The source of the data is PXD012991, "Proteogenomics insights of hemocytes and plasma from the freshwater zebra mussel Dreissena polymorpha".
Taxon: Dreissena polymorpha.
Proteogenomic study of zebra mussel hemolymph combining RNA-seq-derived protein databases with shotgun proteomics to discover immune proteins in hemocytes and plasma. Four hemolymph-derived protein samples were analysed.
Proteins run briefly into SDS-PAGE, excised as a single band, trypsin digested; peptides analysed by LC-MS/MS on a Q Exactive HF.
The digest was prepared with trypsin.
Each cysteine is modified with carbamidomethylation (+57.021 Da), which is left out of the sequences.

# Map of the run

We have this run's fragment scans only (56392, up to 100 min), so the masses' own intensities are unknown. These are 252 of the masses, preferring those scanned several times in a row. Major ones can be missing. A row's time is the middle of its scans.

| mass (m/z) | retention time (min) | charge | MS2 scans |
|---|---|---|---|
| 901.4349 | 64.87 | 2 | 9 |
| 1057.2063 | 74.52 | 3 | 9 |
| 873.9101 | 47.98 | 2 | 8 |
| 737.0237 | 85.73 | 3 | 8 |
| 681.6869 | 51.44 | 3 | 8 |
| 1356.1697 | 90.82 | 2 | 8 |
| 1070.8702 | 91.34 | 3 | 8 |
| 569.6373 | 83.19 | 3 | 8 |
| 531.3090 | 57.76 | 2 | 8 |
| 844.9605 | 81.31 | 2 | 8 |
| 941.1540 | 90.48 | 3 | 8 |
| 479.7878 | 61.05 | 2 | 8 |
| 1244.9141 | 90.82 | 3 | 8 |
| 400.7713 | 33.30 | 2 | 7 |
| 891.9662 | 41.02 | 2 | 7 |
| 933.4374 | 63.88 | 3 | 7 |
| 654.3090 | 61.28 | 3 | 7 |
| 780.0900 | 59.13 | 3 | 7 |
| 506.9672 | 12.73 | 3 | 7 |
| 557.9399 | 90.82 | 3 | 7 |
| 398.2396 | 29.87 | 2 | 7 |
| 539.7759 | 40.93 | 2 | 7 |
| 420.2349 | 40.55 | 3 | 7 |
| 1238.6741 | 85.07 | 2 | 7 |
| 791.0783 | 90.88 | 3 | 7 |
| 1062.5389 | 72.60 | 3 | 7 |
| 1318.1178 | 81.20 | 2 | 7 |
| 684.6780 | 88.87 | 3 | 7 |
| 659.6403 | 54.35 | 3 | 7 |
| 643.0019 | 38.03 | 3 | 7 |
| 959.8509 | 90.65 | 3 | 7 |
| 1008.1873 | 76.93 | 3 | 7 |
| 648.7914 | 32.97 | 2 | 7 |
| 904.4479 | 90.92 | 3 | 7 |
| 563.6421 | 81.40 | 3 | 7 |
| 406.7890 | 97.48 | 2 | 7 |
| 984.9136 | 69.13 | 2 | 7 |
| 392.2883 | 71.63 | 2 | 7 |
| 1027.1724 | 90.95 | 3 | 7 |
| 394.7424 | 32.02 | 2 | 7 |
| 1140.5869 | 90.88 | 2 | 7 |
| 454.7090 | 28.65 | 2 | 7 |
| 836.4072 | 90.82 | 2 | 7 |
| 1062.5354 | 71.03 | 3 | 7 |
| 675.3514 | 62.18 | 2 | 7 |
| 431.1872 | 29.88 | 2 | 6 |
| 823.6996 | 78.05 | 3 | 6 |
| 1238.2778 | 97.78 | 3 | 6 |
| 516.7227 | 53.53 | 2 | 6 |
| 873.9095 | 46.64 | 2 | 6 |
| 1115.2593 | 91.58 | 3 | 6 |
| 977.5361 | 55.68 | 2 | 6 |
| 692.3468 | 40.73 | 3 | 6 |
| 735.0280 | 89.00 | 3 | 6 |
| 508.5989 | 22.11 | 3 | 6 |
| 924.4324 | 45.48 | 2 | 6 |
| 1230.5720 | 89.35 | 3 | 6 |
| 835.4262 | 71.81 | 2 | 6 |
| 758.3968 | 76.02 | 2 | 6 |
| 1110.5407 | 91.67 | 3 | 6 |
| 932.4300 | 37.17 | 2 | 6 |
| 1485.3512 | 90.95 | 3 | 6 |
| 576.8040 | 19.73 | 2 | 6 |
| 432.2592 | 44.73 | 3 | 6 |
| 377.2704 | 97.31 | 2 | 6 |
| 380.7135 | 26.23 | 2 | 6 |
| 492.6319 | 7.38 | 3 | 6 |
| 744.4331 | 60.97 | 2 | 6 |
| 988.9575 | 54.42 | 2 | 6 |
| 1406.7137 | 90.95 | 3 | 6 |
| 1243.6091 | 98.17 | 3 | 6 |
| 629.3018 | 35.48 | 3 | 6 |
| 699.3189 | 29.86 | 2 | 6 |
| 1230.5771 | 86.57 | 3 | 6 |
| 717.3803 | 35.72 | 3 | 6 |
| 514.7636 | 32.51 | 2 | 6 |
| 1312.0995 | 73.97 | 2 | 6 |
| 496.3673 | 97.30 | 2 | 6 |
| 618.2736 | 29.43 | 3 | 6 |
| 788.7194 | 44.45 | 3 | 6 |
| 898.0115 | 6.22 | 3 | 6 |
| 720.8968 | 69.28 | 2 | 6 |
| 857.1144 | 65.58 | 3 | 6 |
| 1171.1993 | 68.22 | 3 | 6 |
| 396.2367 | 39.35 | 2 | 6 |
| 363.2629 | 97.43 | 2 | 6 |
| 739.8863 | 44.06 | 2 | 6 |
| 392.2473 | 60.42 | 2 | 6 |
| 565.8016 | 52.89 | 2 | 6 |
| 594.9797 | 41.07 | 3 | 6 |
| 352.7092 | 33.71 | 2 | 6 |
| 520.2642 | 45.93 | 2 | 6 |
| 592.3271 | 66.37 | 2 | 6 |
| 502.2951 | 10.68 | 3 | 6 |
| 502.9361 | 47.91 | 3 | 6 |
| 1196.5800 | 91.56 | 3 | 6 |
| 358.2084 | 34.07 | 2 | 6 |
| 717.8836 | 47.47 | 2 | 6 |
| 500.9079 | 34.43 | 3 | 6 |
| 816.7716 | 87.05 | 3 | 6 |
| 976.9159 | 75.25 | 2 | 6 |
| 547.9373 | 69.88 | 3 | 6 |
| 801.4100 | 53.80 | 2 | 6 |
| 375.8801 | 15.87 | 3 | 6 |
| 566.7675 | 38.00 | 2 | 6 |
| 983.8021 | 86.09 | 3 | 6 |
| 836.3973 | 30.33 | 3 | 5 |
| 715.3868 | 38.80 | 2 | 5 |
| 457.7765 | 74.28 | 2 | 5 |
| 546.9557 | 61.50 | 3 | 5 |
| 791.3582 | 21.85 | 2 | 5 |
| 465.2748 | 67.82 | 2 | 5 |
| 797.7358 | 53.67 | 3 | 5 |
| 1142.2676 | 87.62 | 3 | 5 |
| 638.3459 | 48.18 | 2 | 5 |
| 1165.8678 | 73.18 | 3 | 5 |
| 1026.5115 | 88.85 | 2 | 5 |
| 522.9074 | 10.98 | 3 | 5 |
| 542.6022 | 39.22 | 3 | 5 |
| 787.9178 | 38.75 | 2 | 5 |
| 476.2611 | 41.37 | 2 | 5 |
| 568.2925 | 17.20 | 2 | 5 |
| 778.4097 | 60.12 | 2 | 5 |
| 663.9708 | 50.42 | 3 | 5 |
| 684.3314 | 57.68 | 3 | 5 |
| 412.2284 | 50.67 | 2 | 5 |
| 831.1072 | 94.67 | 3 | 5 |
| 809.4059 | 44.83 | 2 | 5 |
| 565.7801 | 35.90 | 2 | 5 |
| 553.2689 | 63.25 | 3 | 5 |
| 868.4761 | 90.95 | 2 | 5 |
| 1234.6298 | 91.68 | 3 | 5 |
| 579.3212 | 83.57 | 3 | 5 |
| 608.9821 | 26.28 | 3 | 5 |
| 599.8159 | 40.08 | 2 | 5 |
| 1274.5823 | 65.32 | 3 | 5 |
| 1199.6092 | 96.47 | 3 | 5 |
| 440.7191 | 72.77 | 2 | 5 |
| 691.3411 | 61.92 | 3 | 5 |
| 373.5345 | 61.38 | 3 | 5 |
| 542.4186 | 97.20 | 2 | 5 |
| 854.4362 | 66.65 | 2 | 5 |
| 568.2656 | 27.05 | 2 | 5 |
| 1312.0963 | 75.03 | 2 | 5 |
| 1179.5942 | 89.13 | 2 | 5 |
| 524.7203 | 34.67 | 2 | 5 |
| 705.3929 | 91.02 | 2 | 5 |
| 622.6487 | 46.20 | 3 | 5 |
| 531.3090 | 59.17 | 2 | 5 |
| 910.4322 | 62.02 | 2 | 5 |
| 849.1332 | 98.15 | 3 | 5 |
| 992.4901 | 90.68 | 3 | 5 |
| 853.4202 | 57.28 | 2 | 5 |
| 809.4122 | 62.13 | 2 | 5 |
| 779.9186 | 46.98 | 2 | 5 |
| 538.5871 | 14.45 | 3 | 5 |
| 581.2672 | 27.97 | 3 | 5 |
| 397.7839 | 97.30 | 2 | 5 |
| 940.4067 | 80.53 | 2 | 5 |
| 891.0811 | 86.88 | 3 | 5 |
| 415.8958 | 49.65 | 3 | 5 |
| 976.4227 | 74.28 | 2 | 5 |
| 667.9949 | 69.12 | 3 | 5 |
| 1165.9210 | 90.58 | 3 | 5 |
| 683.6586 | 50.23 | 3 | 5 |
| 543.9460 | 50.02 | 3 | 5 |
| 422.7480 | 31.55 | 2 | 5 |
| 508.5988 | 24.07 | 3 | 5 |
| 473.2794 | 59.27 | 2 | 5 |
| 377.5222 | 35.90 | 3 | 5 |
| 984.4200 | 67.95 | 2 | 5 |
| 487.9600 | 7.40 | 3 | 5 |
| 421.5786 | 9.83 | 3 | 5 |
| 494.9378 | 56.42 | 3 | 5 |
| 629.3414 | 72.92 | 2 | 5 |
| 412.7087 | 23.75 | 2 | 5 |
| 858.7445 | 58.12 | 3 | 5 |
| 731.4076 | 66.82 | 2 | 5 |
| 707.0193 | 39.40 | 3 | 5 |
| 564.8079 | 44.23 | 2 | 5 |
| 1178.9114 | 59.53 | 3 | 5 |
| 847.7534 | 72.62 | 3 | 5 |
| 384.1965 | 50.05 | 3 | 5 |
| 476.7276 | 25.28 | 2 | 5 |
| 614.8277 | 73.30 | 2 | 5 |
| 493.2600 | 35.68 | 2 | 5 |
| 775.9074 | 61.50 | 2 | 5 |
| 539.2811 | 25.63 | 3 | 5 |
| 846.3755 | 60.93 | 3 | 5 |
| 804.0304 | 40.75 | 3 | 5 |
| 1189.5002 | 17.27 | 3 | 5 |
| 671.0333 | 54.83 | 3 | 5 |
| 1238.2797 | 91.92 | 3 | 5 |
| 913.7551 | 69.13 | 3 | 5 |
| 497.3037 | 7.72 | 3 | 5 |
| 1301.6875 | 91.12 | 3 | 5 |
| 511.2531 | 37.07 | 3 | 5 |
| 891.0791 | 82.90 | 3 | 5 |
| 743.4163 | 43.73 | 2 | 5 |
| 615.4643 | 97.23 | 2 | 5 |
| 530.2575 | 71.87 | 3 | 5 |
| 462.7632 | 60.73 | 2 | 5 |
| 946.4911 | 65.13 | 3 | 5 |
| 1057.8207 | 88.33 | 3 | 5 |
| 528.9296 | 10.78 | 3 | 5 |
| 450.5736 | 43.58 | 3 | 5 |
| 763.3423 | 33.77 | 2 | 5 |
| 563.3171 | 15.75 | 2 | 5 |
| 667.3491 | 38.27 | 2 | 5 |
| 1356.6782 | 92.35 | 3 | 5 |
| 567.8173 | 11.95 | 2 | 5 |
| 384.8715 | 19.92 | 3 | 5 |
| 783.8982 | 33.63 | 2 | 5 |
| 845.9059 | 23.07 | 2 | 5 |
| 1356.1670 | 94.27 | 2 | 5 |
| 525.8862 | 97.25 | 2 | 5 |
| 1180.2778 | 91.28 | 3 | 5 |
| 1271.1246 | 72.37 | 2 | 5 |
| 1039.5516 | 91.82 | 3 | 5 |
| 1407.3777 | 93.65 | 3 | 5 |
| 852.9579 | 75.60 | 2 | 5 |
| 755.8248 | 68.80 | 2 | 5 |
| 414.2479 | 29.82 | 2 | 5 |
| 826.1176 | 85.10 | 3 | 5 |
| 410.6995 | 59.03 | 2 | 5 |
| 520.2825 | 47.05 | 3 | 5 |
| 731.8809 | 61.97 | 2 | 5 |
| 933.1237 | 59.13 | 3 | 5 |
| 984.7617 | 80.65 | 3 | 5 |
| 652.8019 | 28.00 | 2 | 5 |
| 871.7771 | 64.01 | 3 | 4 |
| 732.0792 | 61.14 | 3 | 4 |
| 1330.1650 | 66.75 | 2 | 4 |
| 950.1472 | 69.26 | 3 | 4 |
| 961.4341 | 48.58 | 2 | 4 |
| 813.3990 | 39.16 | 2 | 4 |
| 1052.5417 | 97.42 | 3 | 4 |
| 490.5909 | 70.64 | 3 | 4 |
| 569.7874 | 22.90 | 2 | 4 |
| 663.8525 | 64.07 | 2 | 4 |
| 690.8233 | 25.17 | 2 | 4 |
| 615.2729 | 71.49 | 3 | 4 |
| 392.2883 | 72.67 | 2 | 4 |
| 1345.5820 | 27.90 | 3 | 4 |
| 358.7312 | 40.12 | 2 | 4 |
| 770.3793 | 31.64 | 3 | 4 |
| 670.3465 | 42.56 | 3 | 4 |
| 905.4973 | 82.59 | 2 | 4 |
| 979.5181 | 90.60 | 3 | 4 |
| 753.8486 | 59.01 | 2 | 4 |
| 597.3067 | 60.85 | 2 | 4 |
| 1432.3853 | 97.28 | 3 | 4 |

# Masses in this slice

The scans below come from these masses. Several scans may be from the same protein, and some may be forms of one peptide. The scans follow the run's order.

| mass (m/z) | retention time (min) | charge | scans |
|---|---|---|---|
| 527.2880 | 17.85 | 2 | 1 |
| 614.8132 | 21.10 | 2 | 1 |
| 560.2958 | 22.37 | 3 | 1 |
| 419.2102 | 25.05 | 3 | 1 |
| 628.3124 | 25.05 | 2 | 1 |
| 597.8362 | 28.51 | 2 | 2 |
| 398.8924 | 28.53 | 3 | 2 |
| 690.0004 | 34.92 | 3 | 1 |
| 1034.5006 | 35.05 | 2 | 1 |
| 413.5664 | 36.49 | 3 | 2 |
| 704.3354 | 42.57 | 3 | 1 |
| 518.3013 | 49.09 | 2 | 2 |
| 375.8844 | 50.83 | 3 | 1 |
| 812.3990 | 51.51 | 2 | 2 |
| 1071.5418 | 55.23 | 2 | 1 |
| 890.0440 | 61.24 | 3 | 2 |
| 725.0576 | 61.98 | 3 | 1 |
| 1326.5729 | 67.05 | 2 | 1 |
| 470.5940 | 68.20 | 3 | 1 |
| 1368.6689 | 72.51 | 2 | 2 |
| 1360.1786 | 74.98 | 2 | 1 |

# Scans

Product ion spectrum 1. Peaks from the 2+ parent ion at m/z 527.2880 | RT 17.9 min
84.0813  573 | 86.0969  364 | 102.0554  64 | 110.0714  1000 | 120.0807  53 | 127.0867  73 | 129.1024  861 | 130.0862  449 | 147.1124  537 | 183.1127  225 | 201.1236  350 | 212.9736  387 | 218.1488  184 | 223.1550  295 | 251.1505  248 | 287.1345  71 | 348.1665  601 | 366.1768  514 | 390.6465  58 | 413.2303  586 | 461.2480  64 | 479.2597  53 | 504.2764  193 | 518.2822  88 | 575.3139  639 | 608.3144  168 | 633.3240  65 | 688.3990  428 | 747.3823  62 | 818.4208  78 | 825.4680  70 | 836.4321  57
Candidate peptides:
1) EVHIATNAAK - 0.99
Peak identities:
mz,ion
110.0714,H immonium
129.1024,y1-H2O
575.3139,y6
348.1665,b3-H2O
413.2303,y8++
84.0813,K-NH3 immonium
147.1124,y1
366.1768,b3
130.0862,y1-NH3
688.3990,y7
86.0969,L/I immonium
201.1236,a2
223.1550,int. HI-CO
251.1505,int. HI
504.2764,y5
218.1488,y2
518.2822,precursor-H2O++
818.4208,b8-H2O
287.1345,int. ATN
102.0554,a1
461.2480,b4-H2O
747.3823,b7-H2O
836.4321,b8
479.2597,b4

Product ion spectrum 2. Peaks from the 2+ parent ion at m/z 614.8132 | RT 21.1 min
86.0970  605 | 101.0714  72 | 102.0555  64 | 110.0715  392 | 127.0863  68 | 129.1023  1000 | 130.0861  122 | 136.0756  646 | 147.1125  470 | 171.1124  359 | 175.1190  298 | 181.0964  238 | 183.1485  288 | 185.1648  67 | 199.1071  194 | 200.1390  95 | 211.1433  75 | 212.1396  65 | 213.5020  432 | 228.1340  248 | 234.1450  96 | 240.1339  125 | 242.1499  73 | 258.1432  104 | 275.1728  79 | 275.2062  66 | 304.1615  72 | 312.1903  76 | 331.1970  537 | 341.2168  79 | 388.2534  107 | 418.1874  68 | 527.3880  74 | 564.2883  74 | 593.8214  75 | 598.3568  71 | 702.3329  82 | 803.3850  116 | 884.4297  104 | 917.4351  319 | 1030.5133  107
Candidate peptides:
1) TPLNTDQQPSK - 0.99
Peak identities:
mz,ion
129.1023,y1-H2O
86.0970,L/I immonium
331.1970,y3
147.1125,y1
171.1124,a2
917.4351,y8
183.1485,int. PL-CO
228.1340,int. LN
181.0964,b2-H2O
199.1071,b2
130.0861,y1-NH3
803.3850,y7
1030.5133,y9
234.1450,y2
200.1390,int. LN-CO
702.3329,y6
312.1903,b3
211.1433,int. PL
564.2883,y10++
101.0714,Q immonium

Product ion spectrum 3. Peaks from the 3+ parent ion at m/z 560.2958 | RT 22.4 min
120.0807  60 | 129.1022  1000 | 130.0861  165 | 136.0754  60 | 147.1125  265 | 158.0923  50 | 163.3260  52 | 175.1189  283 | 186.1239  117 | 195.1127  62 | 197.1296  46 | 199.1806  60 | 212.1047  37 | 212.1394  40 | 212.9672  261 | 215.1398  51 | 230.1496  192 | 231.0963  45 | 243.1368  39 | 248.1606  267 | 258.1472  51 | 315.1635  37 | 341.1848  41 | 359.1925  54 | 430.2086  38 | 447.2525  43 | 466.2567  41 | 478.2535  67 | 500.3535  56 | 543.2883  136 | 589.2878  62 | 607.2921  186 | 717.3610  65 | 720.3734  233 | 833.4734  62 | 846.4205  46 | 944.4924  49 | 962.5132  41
Candidate peptides:
1) KTETKEEIIETETK - 0.99
Peak identities:
mz,ion
129.1022,y1-H2O
248.1606,y2
147.1125,y1
720.3734,y6
230.1496,b2
607.2921,y5
130.0861,y1-NH3
478.2535,y4
833.4734,y7
589.2878,y5-H2O
359.1925,b3
944.4924,y8-H2O
846.4205,b7
962.5132,y8
341.1848,b3-H2O
212.1394,b2-H2O

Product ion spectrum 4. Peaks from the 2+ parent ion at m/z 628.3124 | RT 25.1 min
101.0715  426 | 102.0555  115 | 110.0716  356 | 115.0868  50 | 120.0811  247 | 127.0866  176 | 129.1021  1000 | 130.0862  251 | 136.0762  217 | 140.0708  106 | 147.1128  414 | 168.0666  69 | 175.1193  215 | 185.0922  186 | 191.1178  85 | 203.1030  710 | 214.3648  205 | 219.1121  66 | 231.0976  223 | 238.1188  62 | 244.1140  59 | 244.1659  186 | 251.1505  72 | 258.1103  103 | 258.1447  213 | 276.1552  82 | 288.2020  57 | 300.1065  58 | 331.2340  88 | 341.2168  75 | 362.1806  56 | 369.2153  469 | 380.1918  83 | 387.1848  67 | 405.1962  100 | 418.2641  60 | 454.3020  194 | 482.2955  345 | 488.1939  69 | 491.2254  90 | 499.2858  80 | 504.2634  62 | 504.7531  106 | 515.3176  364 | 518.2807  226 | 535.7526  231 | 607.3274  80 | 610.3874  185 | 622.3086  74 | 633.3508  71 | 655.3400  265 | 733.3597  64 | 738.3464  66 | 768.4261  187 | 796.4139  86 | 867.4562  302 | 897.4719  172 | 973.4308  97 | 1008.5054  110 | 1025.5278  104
Candidate peptides:
1) TEQEIHIEEK - 0.99
Peak identities:
mz,ion
129.1021,y1-H2O
203.1030,a2
101.0715,Q immonium
147.1128,y1
110.0716,H immonium
655.3400,y5
130.0862,y1-NH3
518.2807,y4
231.0976,b2
258.1447,y2-H2O
768.4261,y6
897.4719,y7
102.0555,E immonium
1008.5054,y8-NH3
504.7531,y8-NH3++
1025.5278,y8
405.1962,y3
380.1918,int. EIH
276.1552,y2
488.1939,b4
387.1848,y3-H2O
738.3464,b6
504.2634,y8-H2O++
362.1806,int. EIH-H2O

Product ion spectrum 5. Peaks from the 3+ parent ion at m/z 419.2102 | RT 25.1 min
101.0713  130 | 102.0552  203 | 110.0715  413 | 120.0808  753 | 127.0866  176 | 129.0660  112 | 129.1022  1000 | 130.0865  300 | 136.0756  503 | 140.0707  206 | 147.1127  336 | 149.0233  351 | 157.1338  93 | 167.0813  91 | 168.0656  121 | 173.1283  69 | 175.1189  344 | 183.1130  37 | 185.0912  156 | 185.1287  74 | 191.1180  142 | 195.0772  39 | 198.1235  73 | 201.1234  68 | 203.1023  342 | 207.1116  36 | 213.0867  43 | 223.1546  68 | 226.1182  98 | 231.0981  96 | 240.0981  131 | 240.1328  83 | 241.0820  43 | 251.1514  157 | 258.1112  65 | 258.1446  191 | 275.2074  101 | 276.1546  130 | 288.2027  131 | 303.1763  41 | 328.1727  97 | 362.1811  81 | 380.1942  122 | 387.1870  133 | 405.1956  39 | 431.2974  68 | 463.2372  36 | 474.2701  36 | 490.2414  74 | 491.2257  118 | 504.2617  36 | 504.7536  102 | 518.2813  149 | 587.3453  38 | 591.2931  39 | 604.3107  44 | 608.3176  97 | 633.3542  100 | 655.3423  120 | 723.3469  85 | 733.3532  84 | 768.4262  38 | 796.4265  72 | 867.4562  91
Same neutral mass as scan 4, in a different charge state and at about the same time. Shared peaks include scan 4's b2, y1, y2, y3, y4, y5 and y6.
Candidate peptides:
1) TEQEIHIEEK - 0.99
Peak identities:
mz,ion
129.1022,y1-H2O
110.0715,H immonium
203.1023,y3++
147.1127,y1
130.0865,y1-NH3
102.0552,E immonium
258.1446,y2-H2O
518.2813,y4
387.1870,y3-H2O
101.0713,Q immonium
276.1546,y2
380.1942,int. EIH
655.3423,y5
504.7536,y8-NH3++
328.1727,y5++
231.0981,b2
362.1811,int. EIH-H2O
213.0867,b2-H2O
405.1956,y3
768.4262,y6
504.2617,y8-H2O++

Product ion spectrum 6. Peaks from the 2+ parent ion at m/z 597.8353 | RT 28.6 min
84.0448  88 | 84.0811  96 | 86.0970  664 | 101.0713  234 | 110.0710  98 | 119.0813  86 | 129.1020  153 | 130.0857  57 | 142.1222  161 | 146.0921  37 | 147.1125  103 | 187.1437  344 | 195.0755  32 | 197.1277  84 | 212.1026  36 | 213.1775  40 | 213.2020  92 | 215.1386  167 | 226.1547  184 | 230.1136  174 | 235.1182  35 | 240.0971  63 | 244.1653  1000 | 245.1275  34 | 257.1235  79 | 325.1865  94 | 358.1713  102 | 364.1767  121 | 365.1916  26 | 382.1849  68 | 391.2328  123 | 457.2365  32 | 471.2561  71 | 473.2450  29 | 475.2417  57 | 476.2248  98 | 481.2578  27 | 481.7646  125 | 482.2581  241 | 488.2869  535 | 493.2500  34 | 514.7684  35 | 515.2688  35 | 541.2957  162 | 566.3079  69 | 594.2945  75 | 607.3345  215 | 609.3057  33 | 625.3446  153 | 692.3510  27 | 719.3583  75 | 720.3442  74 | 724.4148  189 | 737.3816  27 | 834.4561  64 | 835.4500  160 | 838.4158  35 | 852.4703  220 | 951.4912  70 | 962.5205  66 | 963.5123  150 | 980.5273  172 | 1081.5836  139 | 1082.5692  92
Candidate peptides:
1) ITQQVHPFPK - 0.99
Peak identities:
mz,ion
244.1653,y2
86.0970,L/I immonium
488.2869,y4
187.1437,a2
482.2581,y8-NH3++
101.0713,Q immonium
852.4703,y7
724.4148,y6
226.1547,y2-H2O
230.1136,int. TQ
980.5273,y8
215.1386,b2
541.2957,y9++
835.4500,y7-NH3
625.3446,y5
129.1020,y1-H2O
963.5123,y8-NH3
1081.5836,y9
391.2328,y3
147.1125,y1
358.1713,int. TQQ
110.0710,H immonium
84.0811,K-NH3 immonium
325.1865,b3-H2O
84.0448,Q-NH3 immonium
197.1277,b2-H2O
257.1235,int. QQ
471.2561,b4
382.1849,int. HPF
130.0857,y1-NH3
212.1026,int. TQ-H2O
235.1182,int. HP
245.1275,int. PF
493.2500,int. QQVH
457.2365,int. TQQV
481.2578,int. VHPF
365.1916,int. QVH

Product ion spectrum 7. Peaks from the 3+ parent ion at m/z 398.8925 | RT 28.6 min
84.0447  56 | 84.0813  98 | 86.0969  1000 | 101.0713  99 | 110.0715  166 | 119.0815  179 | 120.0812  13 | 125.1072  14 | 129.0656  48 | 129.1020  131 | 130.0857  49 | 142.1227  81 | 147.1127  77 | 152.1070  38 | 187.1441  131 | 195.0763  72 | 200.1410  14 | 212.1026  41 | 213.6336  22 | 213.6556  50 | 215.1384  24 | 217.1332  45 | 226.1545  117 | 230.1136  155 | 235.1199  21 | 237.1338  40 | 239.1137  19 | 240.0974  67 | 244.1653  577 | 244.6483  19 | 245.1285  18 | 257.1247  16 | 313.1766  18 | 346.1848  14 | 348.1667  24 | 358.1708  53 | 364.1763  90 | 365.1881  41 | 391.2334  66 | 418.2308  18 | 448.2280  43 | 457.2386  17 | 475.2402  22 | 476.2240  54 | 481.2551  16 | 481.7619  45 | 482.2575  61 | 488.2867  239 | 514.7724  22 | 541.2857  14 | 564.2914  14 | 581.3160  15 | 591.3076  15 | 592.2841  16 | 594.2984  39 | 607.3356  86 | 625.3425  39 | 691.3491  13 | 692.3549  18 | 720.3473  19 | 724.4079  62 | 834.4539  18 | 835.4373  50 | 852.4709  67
Same neutral mass as scan 6, at another charge and at about the same time. The peaks in common include scan 6's b2, y1, y2, y3, y4, y5, y6 and y7.
Candidate peptides:
1) ITQQVHPFPK - 0.99
Peak identities:
mz,ion
86.0969,L/I immonium
244.1653,y2
488.2867,y4
110.0715,H immonium
230.1136,int. TQ
129.1020,y1-H2O
187.1441,a2
226.1545,y2-H2O
101.0713,Q immonium
84.0813,K-NH3 immonium
147.1127,y1
852.4709,y7
391.2334,y3
724.4079,y6
482.2575,y8-NH3++
84.0447,Q-NH3 immonium
358.1708,int. TQQ
835.4373,y7-NH3
130.0857,y1-NH3
217.1332,int. PF-CO
212.1026,int. TQ-H2O
237.1338,int. VH
625.3425,y5
215.1384,b2
235.1199,int. HP
244.6483,y4++
245.1285,int. PF
418.2308,y7-NH3++
313.1766,y5++
457.2386,int. TQQV
257.1247,int. QQ
481.2551,int. VHPF
120.0812,F immonium

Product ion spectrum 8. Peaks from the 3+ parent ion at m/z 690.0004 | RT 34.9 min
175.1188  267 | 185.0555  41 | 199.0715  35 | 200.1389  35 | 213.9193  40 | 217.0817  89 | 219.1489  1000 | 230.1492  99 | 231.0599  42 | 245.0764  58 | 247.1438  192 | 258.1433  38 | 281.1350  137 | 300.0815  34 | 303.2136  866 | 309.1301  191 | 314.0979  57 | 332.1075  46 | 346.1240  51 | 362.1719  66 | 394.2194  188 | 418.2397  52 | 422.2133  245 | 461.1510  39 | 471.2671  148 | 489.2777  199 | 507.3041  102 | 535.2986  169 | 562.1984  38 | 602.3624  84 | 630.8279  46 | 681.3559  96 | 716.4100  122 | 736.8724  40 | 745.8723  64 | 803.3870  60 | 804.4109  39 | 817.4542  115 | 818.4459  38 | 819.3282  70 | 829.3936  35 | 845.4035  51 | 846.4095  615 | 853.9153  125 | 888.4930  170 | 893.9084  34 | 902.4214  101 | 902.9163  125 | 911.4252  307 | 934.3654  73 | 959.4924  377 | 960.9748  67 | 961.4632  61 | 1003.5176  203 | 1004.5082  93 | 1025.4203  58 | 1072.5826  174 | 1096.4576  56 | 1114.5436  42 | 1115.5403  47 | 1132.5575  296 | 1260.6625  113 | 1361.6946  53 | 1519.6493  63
Candidate peptides:
1) FVDTDETKEDATNIADKR - 0.99
Peak identities:
mz,ion
219.1489,a2
303.2136,y2
911.4252,y16++
1132.5575,y10
175.1188,y1
1003.5176,y9
489.2777,y4
247.1438,b2
888.4930,y8
471.2671,y4-H2O
853.9153,y15++
902.9163,y16-NH3++
716.4100,y6
817.4542,y7
1260.6625,y11
902.4214,y16-H2O++
230.1492,int. TK
681.3559,y12++
217.0817,int. DT
602.3624,y5
960.9748,y17++
362.1719,b3
745.8723,y13++
803.3870,y14++
245.0764,int. DE
314.0979,int. DTD-H2O
1361.6946,y12
418.2397,y3
845.4035,y15-NH3++
346.1240,int. TDE
1115.5403,y10-NH3
630.8279,y11++
332.1075,int. DTD
1114.5436,y10-H2O
736.8724,y13-H2O++
461.1510,int. DTDE
258.1433,int. KE
199.0715,int. DT-H2O

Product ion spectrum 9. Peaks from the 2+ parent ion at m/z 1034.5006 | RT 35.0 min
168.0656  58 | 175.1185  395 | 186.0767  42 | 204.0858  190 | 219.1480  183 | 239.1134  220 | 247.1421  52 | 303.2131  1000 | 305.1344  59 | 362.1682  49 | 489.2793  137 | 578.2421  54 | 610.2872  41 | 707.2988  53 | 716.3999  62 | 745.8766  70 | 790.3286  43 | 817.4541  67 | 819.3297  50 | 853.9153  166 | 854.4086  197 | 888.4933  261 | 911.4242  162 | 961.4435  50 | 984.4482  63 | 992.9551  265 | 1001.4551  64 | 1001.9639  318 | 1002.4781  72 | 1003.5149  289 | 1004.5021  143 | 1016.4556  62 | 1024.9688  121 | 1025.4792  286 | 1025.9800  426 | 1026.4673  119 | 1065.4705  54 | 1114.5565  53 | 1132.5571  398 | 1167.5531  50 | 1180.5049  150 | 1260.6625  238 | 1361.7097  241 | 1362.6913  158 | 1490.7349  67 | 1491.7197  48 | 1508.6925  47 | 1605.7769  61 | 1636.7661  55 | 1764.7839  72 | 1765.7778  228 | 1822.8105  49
The same neutral mass as scan 8, at another charge and at about the same time. The peaks in common include scan 8's y8, y9, y10, y11, y12, y13++, y15++ and y16++.
Candidate peptides:
1) FVDTDETKEDATNIADKR - 0.99
Peak identities:
mz,ion
303.2131,y2
1025.9800,precursor-NH3++
1132.5571,y10
175.1185,y1
1003.5149,y9
1025.4792,precursor-H2O++
888.4933,y8
1361.7097,y12
1260.6625,y11
1765.7778,b16
219.1480,a2
853.9153,y15++
911.4242,y16++
1180.5049,b10
489.2793,y4
745.8766,y13++
1490.7349,y13
817.4541,y7
716.3999,y6
1605.7769,y14
578.2421,b5
1065.4705,b9
707.2988,b6
1114.5565,y10-H2O
247.1421,b2
362.1682,b3
790.3286,b7-H2O

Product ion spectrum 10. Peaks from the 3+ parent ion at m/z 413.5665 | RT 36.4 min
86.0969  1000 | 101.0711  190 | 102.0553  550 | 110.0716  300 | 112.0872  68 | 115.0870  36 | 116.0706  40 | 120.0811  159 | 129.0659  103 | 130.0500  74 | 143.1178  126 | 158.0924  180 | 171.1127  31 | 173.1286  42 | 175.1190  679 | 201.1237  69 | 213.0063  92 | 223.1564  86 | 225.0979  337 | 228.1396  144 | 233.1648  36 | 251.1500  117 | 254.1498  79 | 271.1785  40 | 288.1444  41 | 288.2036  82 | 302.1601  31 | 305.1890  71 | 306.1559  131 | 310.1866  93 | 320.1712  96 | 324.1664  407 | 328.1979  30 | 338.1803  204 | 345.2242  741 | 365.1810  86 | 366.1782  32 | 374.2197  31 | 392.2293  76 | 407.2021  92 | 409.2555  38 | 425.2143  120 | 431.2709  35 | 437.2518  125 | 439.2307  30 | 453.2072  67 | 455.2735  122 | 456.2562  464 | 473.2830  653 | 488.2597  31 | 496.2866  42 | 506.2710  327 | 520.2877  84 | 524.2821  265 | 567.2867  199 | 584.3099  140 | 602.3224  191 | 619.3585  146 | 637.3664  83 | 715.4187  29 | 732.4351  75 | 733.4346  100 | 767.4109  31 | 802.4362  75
Candidate peptides:
1) VSHISLEQGIR - 0.99
Peak identities:
mz,ion
86.0969,L/I immonium
345.2242,y3
175.1190,y1
473.2830,y4
102.0553,E immonium
456.2562,y4-NH3
324.1664,b3
225.0979,int. SH
506.2710,b5-H2O
110.0716,H immonium
524.2821,b5
338.1803,int. SHI
602.3224,y5
101.0711,Q immonium
158.0924,y1-NH3
619.3585,b6-H2O
584.3099,y5-H2O
306.1559,b3-H2O
143.1178,int. GI-CO
437.2518,b4
455.2735,y4-H2O
425.2143,int. SHIS
251.1500,int. HI
320.1712,int. SHI-H2O
223.1564,int. HI-CO
637.3664,b6
288.2036,y2
802.4362,y7
201.1237,int. IS
112.0872,R-NH3 immonium
173.1286,int. IS-CO
496.2866,a5
271.1785,y2-NH3
409.2555,a4
171.1127,int. GI
328.1979,y3-NH3

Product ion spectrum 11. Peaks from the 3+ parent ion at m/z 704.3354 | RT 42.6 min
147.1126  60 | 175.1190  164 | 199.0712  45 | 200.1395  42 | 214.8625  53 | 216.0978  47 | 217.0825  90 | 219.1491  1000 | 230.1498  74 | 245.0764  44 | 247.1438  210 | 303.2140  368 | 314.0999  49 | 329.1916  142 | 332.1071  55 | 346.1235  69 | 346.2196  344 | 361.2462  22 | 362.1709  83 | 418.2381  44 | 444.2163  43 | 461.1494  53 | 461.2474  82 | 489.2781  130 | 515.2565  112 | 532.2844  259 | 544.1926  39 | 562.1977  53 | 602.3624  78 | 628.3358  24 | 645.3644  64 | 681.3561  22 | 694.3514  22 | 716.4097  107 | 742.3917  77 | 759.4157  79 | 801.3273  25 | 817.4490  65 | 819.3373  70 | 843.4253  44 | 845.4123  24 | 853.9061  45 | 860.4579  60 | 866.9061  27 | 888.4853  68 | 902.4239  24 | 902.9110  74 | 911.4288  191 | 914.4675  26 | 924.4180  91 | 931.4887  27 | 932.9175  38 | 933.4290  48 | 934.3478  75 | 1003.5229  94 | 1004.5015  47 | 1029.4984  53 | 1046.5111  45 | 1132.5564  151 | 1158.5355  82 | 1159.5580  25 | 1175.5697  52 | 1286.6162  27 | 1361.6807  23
Candidate peptides: unidentified

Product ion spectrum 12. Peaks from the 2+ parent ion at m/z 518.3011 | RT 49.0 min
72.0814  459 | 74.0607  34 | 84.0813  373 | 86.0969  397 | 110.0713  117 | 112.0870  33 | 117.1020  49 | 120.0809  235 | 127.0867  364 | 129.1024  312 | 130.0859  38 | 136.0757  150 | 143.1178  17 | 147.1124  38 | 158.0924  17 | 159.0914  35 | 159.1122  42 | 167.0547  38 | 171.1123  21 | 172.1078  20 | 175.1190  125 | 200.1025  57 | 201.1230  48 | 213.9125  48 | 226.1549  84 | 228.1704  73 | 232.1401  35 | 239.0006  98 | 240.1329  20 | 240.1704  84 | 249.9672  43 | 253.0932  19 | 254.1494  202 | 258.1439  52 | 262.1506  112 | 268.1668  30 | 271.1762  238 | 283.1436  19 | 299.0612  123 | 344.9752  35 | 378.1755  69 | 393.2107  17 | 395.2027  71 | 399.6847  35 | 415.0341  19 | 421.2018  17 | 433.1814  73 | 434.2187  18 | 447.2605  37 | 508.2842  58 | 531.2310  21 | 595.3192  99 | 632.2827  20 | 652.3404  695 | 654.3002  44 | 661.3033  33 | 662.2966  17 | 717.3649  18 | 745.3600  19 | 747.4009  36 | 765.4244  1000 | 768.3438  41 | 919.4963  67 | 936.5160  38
Candidate peptides:
1) VK[Carbamyl]LGSLYGR - 0.85
Peak identities:
mz,ion
765.4244,y7
652.3404,y6
72.0814,V immonium
86.0969,L/I immonium
271.1762,b2
254.1494,b2-NH3
136.0757,Y immonium
175.1190,y1
595.3192,y5
395.2027,y3
378.1755,y3-NH3
919.4963,y8-NH3
508.2842,y4
258.1439,int. LGS
201.1230,int. SL
936.5160,y8
232.1401,y2
112.0870,R-NH3 immonium
171.1123,int. LG
240.1329,int. LGS-H2O
143.1178,int. LG-CO
158.0924,y1-NH3

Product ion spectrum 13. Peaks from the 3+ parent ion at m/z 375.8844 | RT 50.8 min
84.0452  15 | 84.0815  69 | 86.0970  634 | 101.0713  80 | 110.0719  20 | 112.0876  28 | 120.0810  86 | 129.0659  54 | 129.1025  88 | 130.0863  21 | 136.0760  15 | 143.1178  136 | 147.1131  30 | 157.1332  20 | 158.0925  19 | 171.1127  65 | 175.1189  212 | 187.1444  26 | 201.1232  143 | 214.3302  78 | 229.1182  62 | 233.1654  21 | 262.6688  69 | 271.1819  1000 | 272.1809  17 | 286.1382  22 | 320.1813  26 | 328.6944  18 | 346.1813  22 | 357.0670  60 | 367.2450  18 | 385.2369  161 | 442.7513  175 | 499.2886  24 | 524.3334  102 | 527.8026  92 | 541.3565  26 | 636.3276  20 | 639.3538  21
Candidate peptides:
1) AGLDIDPLRR - 0.99
Peak identities:
mz,ion
271.1819,y4++
86.0970,L/I immonium
175.1189,y1
442.7513,y7++
385.2369,y6++
201.1232,int. LD-CO
143.1178,int. GL-CO
524.3334,y4-NH3
527.8026,y9++
101.0713,a2
262.6688,y4-NH3++
171.1127,int. GL
229.1182,int. LD
129.0659,b2
112.0876,R-NH3 immonium
541.3565,y4
320.1813,y5-NH3++
499.2886,y8++
286.1382,int. GLD
639.3538,y5-NH3
158.0925,y1-NH3
328.6944,y5++
367.2450,int. PLR

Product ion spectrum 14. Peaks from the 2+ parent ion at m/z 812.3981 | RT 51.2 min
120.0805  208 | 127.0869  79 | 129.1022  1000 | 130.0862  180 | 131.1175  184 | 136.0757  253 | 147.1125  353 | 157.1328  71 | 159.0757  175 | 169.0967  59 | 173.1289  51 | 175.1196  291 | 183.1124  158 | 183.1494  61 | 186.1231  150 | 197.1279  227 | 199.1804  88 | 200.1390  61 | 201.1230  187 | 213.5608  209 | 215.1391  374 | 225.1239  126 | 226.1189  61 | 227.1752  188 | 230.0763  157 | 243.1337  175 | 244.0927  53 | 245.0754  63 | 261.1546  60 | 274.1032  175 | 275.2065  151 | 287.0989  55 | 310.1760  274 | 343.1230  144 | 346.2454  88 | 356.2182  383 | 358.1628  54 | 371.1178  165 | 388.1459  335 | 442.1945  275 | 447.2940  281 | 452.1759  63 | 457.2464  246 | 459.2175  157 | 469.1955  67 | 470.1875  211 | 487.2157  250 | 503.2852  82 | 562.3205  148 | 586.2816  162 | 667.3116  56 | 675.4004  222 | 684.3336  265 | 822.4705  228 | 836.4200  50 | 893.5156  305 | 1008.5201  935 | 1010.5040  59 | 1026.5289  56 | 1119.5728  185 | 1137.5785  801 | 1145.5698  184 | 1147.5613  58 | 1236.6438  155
Candidate peptides:
1) TGDNVEDAFLDTAKK - 0.99
Peak identities:
mz,ion
129.1022,y1-H2O
1008.5201,y9
1137.5785,y10
147.1125,y1
388.1459,b4
893.5156,y8
447.2940,y4
487.2157,b5
822.4705,y7
675.4004,y6
470.1875,b5-NH3
120.0805,F immonium
1119.5728,y10-H2O
130.0862,y1-NH3
159.0757,b2
274.1032,b3
371.1178,b4-NH3
230.0763,int. DN
459.2175,a5
1236.6438,y11
275.2065,y2
562.3205,y5
346.2454,y3
469.1955,b5-H2O
245.0754,int. ED
200.1390,int. AK
287.0989,int. GDN

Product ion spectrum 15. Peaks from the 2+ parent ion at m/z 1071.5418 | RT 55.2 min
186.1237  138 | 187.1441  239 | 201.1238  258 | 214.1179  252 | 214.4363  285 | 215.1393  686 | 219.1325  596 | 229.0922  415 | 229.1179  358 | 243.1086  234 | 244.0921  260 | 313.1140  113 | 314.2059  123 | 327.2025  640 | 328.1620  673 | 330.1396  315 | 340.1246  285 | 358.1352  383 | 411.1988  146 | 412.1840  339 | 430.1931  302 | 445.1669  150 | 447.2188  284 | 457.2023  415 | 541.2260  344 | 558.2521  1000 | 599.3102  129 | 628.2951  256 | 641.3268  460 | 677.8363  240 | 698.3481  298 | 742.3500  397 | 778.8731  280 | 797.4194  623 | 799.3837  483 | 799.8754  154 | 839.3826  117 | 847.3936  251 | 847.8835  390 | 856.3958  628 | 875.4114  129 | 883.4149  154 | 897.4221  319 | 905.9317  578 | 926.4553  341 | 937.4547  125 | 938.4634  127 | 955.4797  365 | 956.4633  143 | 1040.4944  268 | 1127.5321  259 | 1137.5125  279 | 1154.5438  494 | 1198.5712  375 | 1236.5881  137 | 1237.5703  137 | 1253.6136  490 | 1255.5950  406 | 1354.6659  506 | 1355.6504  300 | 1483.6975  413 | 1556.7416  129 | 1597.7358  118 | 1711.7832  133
Candidate peptides:
1) LDSNQPTKADGAGVENNVITV - 0.99
Peak identities:
mz,ion
558.2521,b5
215.1393,int. IT
328.1620,int. NNV
327.2025,int. PTK
856.3958,b17++
219.1325,y2
905.9317,b18++
1354.6659,b14
799.3837,b16++
457.2023,int. VENN
229.0922,int. NN
1483.6975,b15
1255.5950,b13
742.3500,b15++
847.8835,b17-NH3++
358.1352,int. ENN
1198.5712,b12
955.4797,b9
229.1179,b2
541.2260,b5-NH3
412.1840,b4-H2O
897.4221,b18-NH3++
330.1396,int. SNQ
430.1931,b4
340.1246,int. ENN-H2O
244.0921,int. EN
1127.5321,b11
201.1238,a2
628.2951,b13++
214.1179,int. NV
847.3936,b17-H2O++
677.8363,b14++
187.1441,int. IT-CO
243.1086,int. NQ
445.1669,int. DSNQ
186.1237,int. NV-CO
1237.5703,b13-H2O
1711.7832,b17
938.4634,b9-NH3
314.2059,y3-H2O
1597.7358,b16

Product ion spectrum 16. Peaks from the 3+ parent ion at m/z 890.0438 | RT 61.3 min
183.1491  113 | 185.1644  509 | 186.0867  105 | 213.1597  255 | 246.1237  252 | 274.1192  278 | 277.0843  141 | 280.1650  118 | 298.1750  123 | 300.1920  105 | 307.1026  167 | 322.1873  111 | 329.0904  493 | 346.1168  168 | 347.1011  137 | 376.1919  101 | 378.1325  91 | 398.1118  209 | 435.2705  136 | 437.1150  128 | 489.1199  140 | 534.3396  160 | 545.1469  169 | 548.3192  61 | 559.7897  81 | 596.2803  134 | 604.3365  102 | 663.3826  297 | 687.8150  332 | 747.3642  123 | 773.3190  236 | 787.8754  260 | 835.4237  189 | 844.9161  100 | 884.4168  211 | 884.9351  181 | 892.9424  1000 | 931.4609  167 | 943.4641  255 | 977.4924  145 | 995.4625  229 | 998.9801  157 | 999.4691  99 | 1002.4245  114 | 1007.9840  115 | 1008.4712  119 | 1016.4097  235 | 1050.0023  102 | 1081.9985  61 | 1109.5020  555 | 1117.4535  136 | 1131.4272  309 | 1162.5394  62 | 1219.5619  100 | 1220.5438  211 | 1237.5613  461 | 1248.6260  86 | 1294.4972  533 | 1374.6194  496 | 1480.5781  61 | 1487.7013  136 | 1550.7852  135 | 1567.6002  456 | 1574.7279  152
Candidate peptides:
1) EGCCM[Oxidation]ETPLSLHQNCGDEVLFR - 0.99
Peak identities:
mz,ion
892.9424,y15++
1109.5020,y9
1294.4972,b11
185.1644,int. VL-CO
1374.6194,y11
329.0904,b3-H2O
1237.5613,y10
687.8150,y11++
663.3826,y5
787.8754,y13++
213.1597,int. VL
943.4641,y16++
995.4625,y8
1220.5438,y10-NH3
884.4168,y15-NH3++
835.4237,y7
534.3396,y4
998.9801,y17-H2O++
1574.7279,y13
277.0843,int. M[Oxidation]E
489.1199,b4-H2O
347.1011,b3
435.2705,y3
1487.7013,y12
437.1150,int. CM[Oxidation]E
298.1750,int. PLS
280.1650,int. PLS-H2O
1007.9840,y17++
322.1873,y2
1219.5619,y10-H2O
999.4691,y17-NH3++
378.1325,int. M[Oxidation]ET
548.3192,int. PLSLH

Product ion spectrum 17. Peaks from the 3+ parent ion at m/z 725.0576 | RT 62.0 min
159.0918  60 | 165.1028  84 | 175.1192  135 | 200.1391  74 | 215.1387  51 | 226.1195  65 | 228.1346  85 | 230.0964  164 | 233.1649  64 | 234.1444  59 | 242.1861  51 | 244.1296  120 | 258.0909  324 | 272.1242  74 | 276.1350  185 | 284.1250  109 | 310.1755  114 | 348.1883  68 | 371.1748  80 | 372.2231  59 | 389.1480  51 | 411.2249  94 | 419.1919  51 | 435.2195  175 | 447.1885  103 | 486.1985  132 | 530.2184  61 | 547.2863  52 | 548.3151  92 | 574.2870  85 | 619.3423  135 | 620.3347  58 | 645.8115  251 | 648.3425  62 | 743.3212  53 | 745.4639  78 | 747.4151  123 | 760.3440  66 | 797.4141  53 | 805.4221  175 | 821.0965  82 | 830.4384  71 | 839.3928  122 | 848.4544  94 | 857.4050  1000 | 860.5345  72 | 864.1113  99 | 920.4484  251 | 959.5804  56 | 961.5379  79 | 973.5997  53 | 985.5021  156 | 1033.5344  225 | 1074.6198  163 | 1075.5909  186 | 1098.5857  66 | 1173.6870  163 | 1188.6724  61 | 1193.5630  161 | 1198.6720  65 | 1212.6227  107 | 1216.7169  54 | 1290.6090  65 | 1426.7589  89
Candidate peptides:
1) KDGVFTVTLNLKPGEYTYK - 0.99
Peak identities:
mz,ion
857.4050,y7
1075.5909,b10
805.4221,y14-NH3++
985.5021,y8
747.4151,b7
839.3928,y7-H2O
244.1296,b2
310.1755,y2
284.1250,b3-NH3
1212.6227,y10
447.1885,int. PGEY
848.4544,b8
411.2249,y3
1426.7589,y12
228.1346,int. LN
574.2870,y4
961.5379,b9
272.1242,int. DGV
200.1391,int. LN-CO
830.4384,b8-H2O
760.3440,y6
1098.5857,y9
226.1195,b2-H2O
648.3425,b6
1188.6724,b11
743.3212,y6-NH3
547.2863,b5
419.1919,int. DGVF
242.1861,int. LK
215.1387,int. TL

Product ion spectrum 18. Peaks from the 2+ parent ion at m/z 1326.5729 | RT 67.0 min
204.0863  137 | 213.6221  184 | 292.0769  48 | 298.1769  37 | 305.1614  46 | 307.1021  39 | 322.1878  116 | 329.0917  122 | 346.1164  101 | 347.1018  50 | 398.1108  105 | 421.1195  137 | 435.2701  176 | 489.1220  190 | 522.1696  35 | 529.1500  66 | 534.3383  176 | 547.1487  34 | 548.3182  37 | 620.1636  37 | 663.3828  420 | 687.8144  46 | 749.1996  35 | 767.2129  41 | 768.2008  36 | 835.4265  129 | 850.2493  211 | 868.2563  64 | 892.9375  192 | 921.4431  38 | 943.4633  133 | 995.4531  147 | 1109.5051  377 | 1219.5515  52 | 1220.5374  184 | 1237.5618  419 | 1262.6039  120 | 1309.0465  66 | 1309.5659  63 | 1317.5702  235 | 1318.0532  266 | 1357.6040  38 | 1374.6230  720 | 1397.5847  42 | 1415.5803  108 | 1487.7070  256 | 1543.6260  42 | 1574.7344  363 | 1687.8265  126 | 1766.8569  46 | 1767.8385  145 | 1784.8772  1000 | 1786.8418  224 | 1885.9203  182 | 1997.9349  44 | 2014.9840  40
Relative to scan 16, the neutral mass is about 15.98 Da lighter. The peaks in common include scan 16's y9, y10, y11, y11++, y12, y13, y15++ and y16++.
Candidate peptides:
1) EGCCMETPLSLHQNCGDEVLFR - 0.99
Peak identities:
mz,ion
1784.8772,y15
1374.6230,y11
663.3828,y5
1237.5618,y10
1109.5051,y9
1574.7344,y13
1318.0532,precursor-NH3++
1487.7070,y12
1317.5702,precursor-H2O++
850.2493,b7-H2O
892.9375,y15++
489.1220,b4-H2O
1220.5374,y10-NH3
1885.9203,y16
435.2701,y3
534.3383,y4
995.4531,y8
1767.8385,y15-NH3
421.1195,int. CME
943.4633,y16++
835.4265,y7
1687.8265,y14
329.0917,b3-H2O
322.1878,y2
1415.5803,b12
868.2563,b7
1219.5515,y10-H2O
347.1018,b3
292.0769,int. CM
305.1614,y2-NH3
1766.8569,y15-H2O
687.8144,y11++
1997.9349,y17-NH3
1543.6260,b13
767.2129,b6
2014.9840,y17
1357.6040,y11-NH3
298.1769,int. PLS
548.3182,int. PLSLH
620.1636,b5-H2O
749.1996,b6-H2O
522.1696,int. CMET

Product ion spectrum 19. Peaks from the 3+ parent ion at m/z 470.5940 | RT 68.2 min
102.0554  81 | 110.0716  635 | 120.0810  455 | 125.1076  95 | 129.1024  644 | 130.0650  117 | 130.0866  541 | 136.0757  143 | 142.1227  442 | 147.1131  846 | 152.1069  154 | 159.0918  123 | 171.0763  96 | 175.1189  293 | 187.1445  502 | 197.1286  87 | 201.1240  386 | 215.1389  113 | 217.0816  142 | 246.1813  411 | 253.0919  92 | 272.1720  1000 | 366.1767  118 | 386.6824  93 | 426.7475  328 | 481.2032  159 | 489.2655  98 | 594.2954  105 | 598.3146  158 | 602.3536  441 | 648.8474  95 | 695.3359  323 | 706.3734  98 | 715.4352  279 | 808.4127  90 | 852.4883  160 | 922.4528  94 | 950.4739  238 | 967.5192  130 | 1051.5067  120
Candidate peptides:
1) LTDIDHLLNEVK - 0.99
Peak identities:
mz,ion
147.1131,y1
129.1024,y1-H2O
110.0716,H immonium
130.0866,y1-NH3
187.1445,a2
602.3536,y5
246.1813,y2
426.7475,y7++
695.3359,b6
715.4352,y6
852.4883,y7
481.2032,int. DIDH
598.3146,y10++
217.0816,int. TD
967.5192,y8
366.1767,int. IDH
215.1389,b2
489.2655,y4
648.8474,y11++
253.0919,int. DH
808.4127,b7
197.1286,b2-H2O
102.0554,E immonium

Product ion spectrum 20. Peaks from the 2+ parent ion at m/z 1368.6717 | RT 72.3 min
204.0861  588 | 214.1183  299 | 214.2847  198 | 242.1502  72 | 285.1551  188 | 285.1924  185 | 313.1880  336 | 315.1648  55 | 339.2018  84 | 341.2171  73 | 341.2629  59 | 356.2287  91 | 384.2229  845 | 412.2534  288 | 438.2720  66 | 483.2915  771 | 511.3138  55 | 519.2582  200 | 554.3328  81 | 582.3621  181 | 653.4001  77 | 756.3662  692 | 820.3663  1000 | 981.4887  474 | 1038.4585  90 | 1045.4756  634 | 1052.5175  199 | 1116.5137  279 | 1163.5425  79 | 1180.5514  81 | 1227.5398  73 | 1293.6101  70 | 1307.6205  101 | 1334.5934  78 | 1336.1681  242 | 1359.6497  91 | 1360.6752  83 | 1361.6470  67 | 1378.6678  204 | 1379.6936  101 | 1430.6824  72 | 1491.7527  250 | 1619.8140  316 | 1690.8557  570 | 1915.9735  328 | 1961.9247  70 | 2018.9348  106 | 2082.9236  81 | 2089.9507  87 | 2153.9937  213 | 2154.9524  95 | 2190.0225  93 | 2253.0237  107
Candidate peptides:
1) AAAVAVVAGDEWTHLQAPQPGM[Oxidation]WEGK via the M+1 peak - 0.80
2) AAAVAVVAGDEWTHLQAPQP[Oxidation]GMWEGK via the M+1 peak - 0.10
The peaks do not settle the modification site.
Peak identities, taking the likeliest candidate:
mz,ion
820.3663,y7
384.2229,b5
483.2915,b6
756.3662,y7-CH4SO
1045.4756,y9
1690.8557,b17
313.1880,b4
1915.9735,b19
1619.8140,b16
214.1183,b3
1116.5137,y10
1491.7527,b15
1336.1681,precursor-CH4SO++
2153.9937,y19
1378.6678,b14
519.2582,y4
1052.5175,y10-CH4SO
285.1924,a4
582.3621,b7
2253.0237,y20
2018.9348,y18-CH4SO
1359.6497,precursor-NH3++
356.2287,a5
1360.6752,b14-H2O
2082.9236,y18
653.4001,b8
1227.5398,y11-NH3
341.2171,int. AVAV
242.1502,int. LQ
1961.9247,y17-CH4SO
315.1648,y3-H2O

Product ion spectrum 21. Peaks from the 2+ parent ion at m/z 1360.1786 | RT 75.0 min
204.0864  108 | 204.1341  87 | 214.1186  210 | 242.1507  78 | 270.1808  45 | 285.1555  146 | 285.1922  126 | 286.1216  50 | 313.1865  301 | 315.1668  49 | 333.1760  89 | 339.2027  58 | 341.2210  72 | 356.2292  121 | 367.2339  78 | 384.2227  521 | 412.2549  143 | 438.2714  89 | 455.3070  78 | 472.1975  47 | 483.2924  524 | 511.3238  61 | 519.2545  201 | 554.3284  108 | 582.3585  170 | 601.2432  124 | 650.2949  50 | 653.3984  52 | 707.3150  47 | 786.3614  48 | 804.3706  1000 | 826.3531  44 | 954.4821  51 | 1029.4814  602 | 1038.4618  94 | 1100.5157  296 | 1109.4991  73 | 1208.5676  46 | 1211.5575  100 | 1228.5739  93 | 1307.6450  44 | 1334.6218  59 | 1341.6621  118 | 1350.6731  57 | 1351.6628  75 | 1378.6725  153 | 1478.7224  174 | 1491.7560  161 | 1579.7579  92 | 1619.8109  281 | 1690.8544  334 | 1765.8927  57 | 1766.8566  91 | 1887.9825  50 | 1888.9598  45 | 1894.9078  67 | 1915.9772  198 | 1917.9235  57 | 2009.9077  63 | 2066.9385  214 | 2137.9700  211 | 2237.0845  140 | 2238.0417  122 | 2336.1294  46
Candidate peptides:
1) AAAVAVVAGDEWTHLQAPQPGMWEGK - 0.90
Peak identities:
mz,ion
804.3706,y7
1029.4814,y9
483.2924,b6
384.2227,b5
1690.8544,b17
313.1865,b4
1100.5157,y10
1619.8109,b16
2066.9385,y18
2137.9700,y19
214.1186,b3
519.2545,y4
1915.9772,b19
1478.7224,y13
582.3585,b7
1491.7560,b15
1378.6725,b14
285.1922,a4
601.2432,int. PGMWE
356.2292,a5
1341.6621,y12
1211.5575,y11-NH3
1228.5739,y11
1579.7579,y14
333.1760,y3
204.1341,y2
242.1507,int. LQ
1351.6628,precursor-NH3++
2009.9077,y17
1350.6731,a14
653.3984,b8
954.4821,b11
650.2949,y5
286.1216,int. PGM
315.1668,y3-H2O
786.3614,y7-H2O
472.1975,int. PGMW
707.3150,y6
2336.1294,y21
270.1808,int. VAV

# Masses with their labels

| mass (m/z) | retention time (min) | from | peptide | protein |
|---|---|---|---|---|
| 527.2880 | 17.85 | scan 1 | EVHIATNAAK | 5'-AMP-activated protein kinase subunit beta-1 (A0A9D4L4X5) |
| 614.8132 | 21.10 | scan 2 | TPLNTDQQPSK | Ras-related protein Rab-14 (A0A9D4F6T5) |
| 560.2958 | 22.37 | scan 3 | KTETKEEIIETETK | 5'-AMP-activated protein kinase subunit beta-1 (A0A9D4L4X5) |
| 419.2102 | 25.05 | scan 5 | TEQEIHIEEK | 5'-AMP-activated protein kinase subunit beta-1 (A0A9D4L4X5) |
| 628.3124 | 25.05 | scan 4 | TEQEIHIEEK | 5'-AMP-activated protein kinase subunit beta-1 (A0A9D4L4X5) |
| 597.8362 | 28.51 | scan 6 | ITQQVHPFPK | Transglutaminase-like domain-containing protein (A0A9D4EVQ6) |
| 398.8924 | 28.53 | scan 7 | ITQQVHPFPK | Transglutaminase-like domain-containing protein (A0A9D4EVQ6) |
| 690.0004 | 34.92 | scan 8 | FVDTDETKEDATNIADKR | 5'-AMP-activated protein kinase subunit beta-1 (A0A9D4L4X5) |
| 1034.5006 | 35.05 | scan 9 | FVDTDETKEDATNIADKR | 5'-AMP-activated protein kinase subunit beta-1 (A0A9D4L4X5) |
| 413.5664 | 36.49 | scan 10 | VSHISLEQGIR | Galectin (A0A9D4H1M0) |
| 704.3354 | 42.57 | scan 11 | unassigned | - |
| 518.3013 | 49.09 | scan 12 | VK[Carbamyl]LGSLYGR | Transglutaminase-like domain-containing protein (A0A9D4EVQ6) |
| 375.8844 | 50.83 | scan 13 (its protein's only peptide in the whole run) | AGLDIDPLRR | Non-specific serine/threonine protein kinase (A0A9D4IA20) (rests on one peptide) |
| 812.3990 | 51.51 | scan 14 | TGDNVEDAFLDTAKK | Ras-related protein Rab-14 (A0A9D4F6T5) |
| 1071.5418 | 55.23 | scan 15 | LDSNQPTKADGAGVENNVITV | 5'-AMP-activated protein kinase subunit beta-1 (A0A9D4L4X5) |
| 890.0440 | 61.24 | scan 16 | EGCCM[Oxidation]ETPLSLHQNCGDEVLFR | Transglutaminase-like domain-containing protein (A0A9D4EVQ6) |
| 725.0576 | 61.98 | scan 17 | KDGVFTVTLNLKPGEYTYK | 5'-AMP-activated protein kinase subunit beta-1 (A0A9D4L4X5) |
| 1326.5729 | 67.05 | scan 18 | EGCCMETPLSLHQNCGDEVLFR | Transglutaminase-like domain-containing protein (A0A9D4EVQ6) |
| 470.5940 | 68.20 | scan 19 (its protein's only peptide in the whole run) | LTDIDHLLNEVK | Leucine-rich melanocyte differentiation-associated protein (A0A9D4RJP9) (rests on one peptide) |
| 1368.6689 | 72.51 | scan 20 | AAAVAVVAGDEWTHLQAPQPGM[Oxidation]WEGK via the M+1 peak (site uncertain) | Transglutaminase-like domain-containing protein (A0A9D4EVQ6) |
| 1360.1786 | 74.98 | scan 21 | AAAVAVVAGDEWTHLQAPQPGMWEGK | Transglutaminase-like domain-containing protein (A0A9D4EVQ6) |

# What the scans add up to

- Scans 1, 3, 4, 5, 8, 9, 15 and 17: 6 peptides of 5'-AMP-activated protein kinase subunit beta-1 (DPMN_093875, A0A9D4L4X5). These scans cover residues 183-196, 299-308, 322-349, 431-449 and 458-478 of its 478 residues.
- Scans 2 and 14: 2 peptides of Ras-related protein Rab-14 (DPMN_145838, A0A9D4F6T5). These scans cover residues 138-152 and 180-190 of its 195 residues.
- Scans 6, 7, 12, 16, 18, 20 and 21: 4 peptides of Transglutaminase-like domain-containing protein (DPMN_165243, A0A9D4EVQ6). These scans cover residues 1197-1206, 1213-1234 and 1240-1274 of its 1299 residues.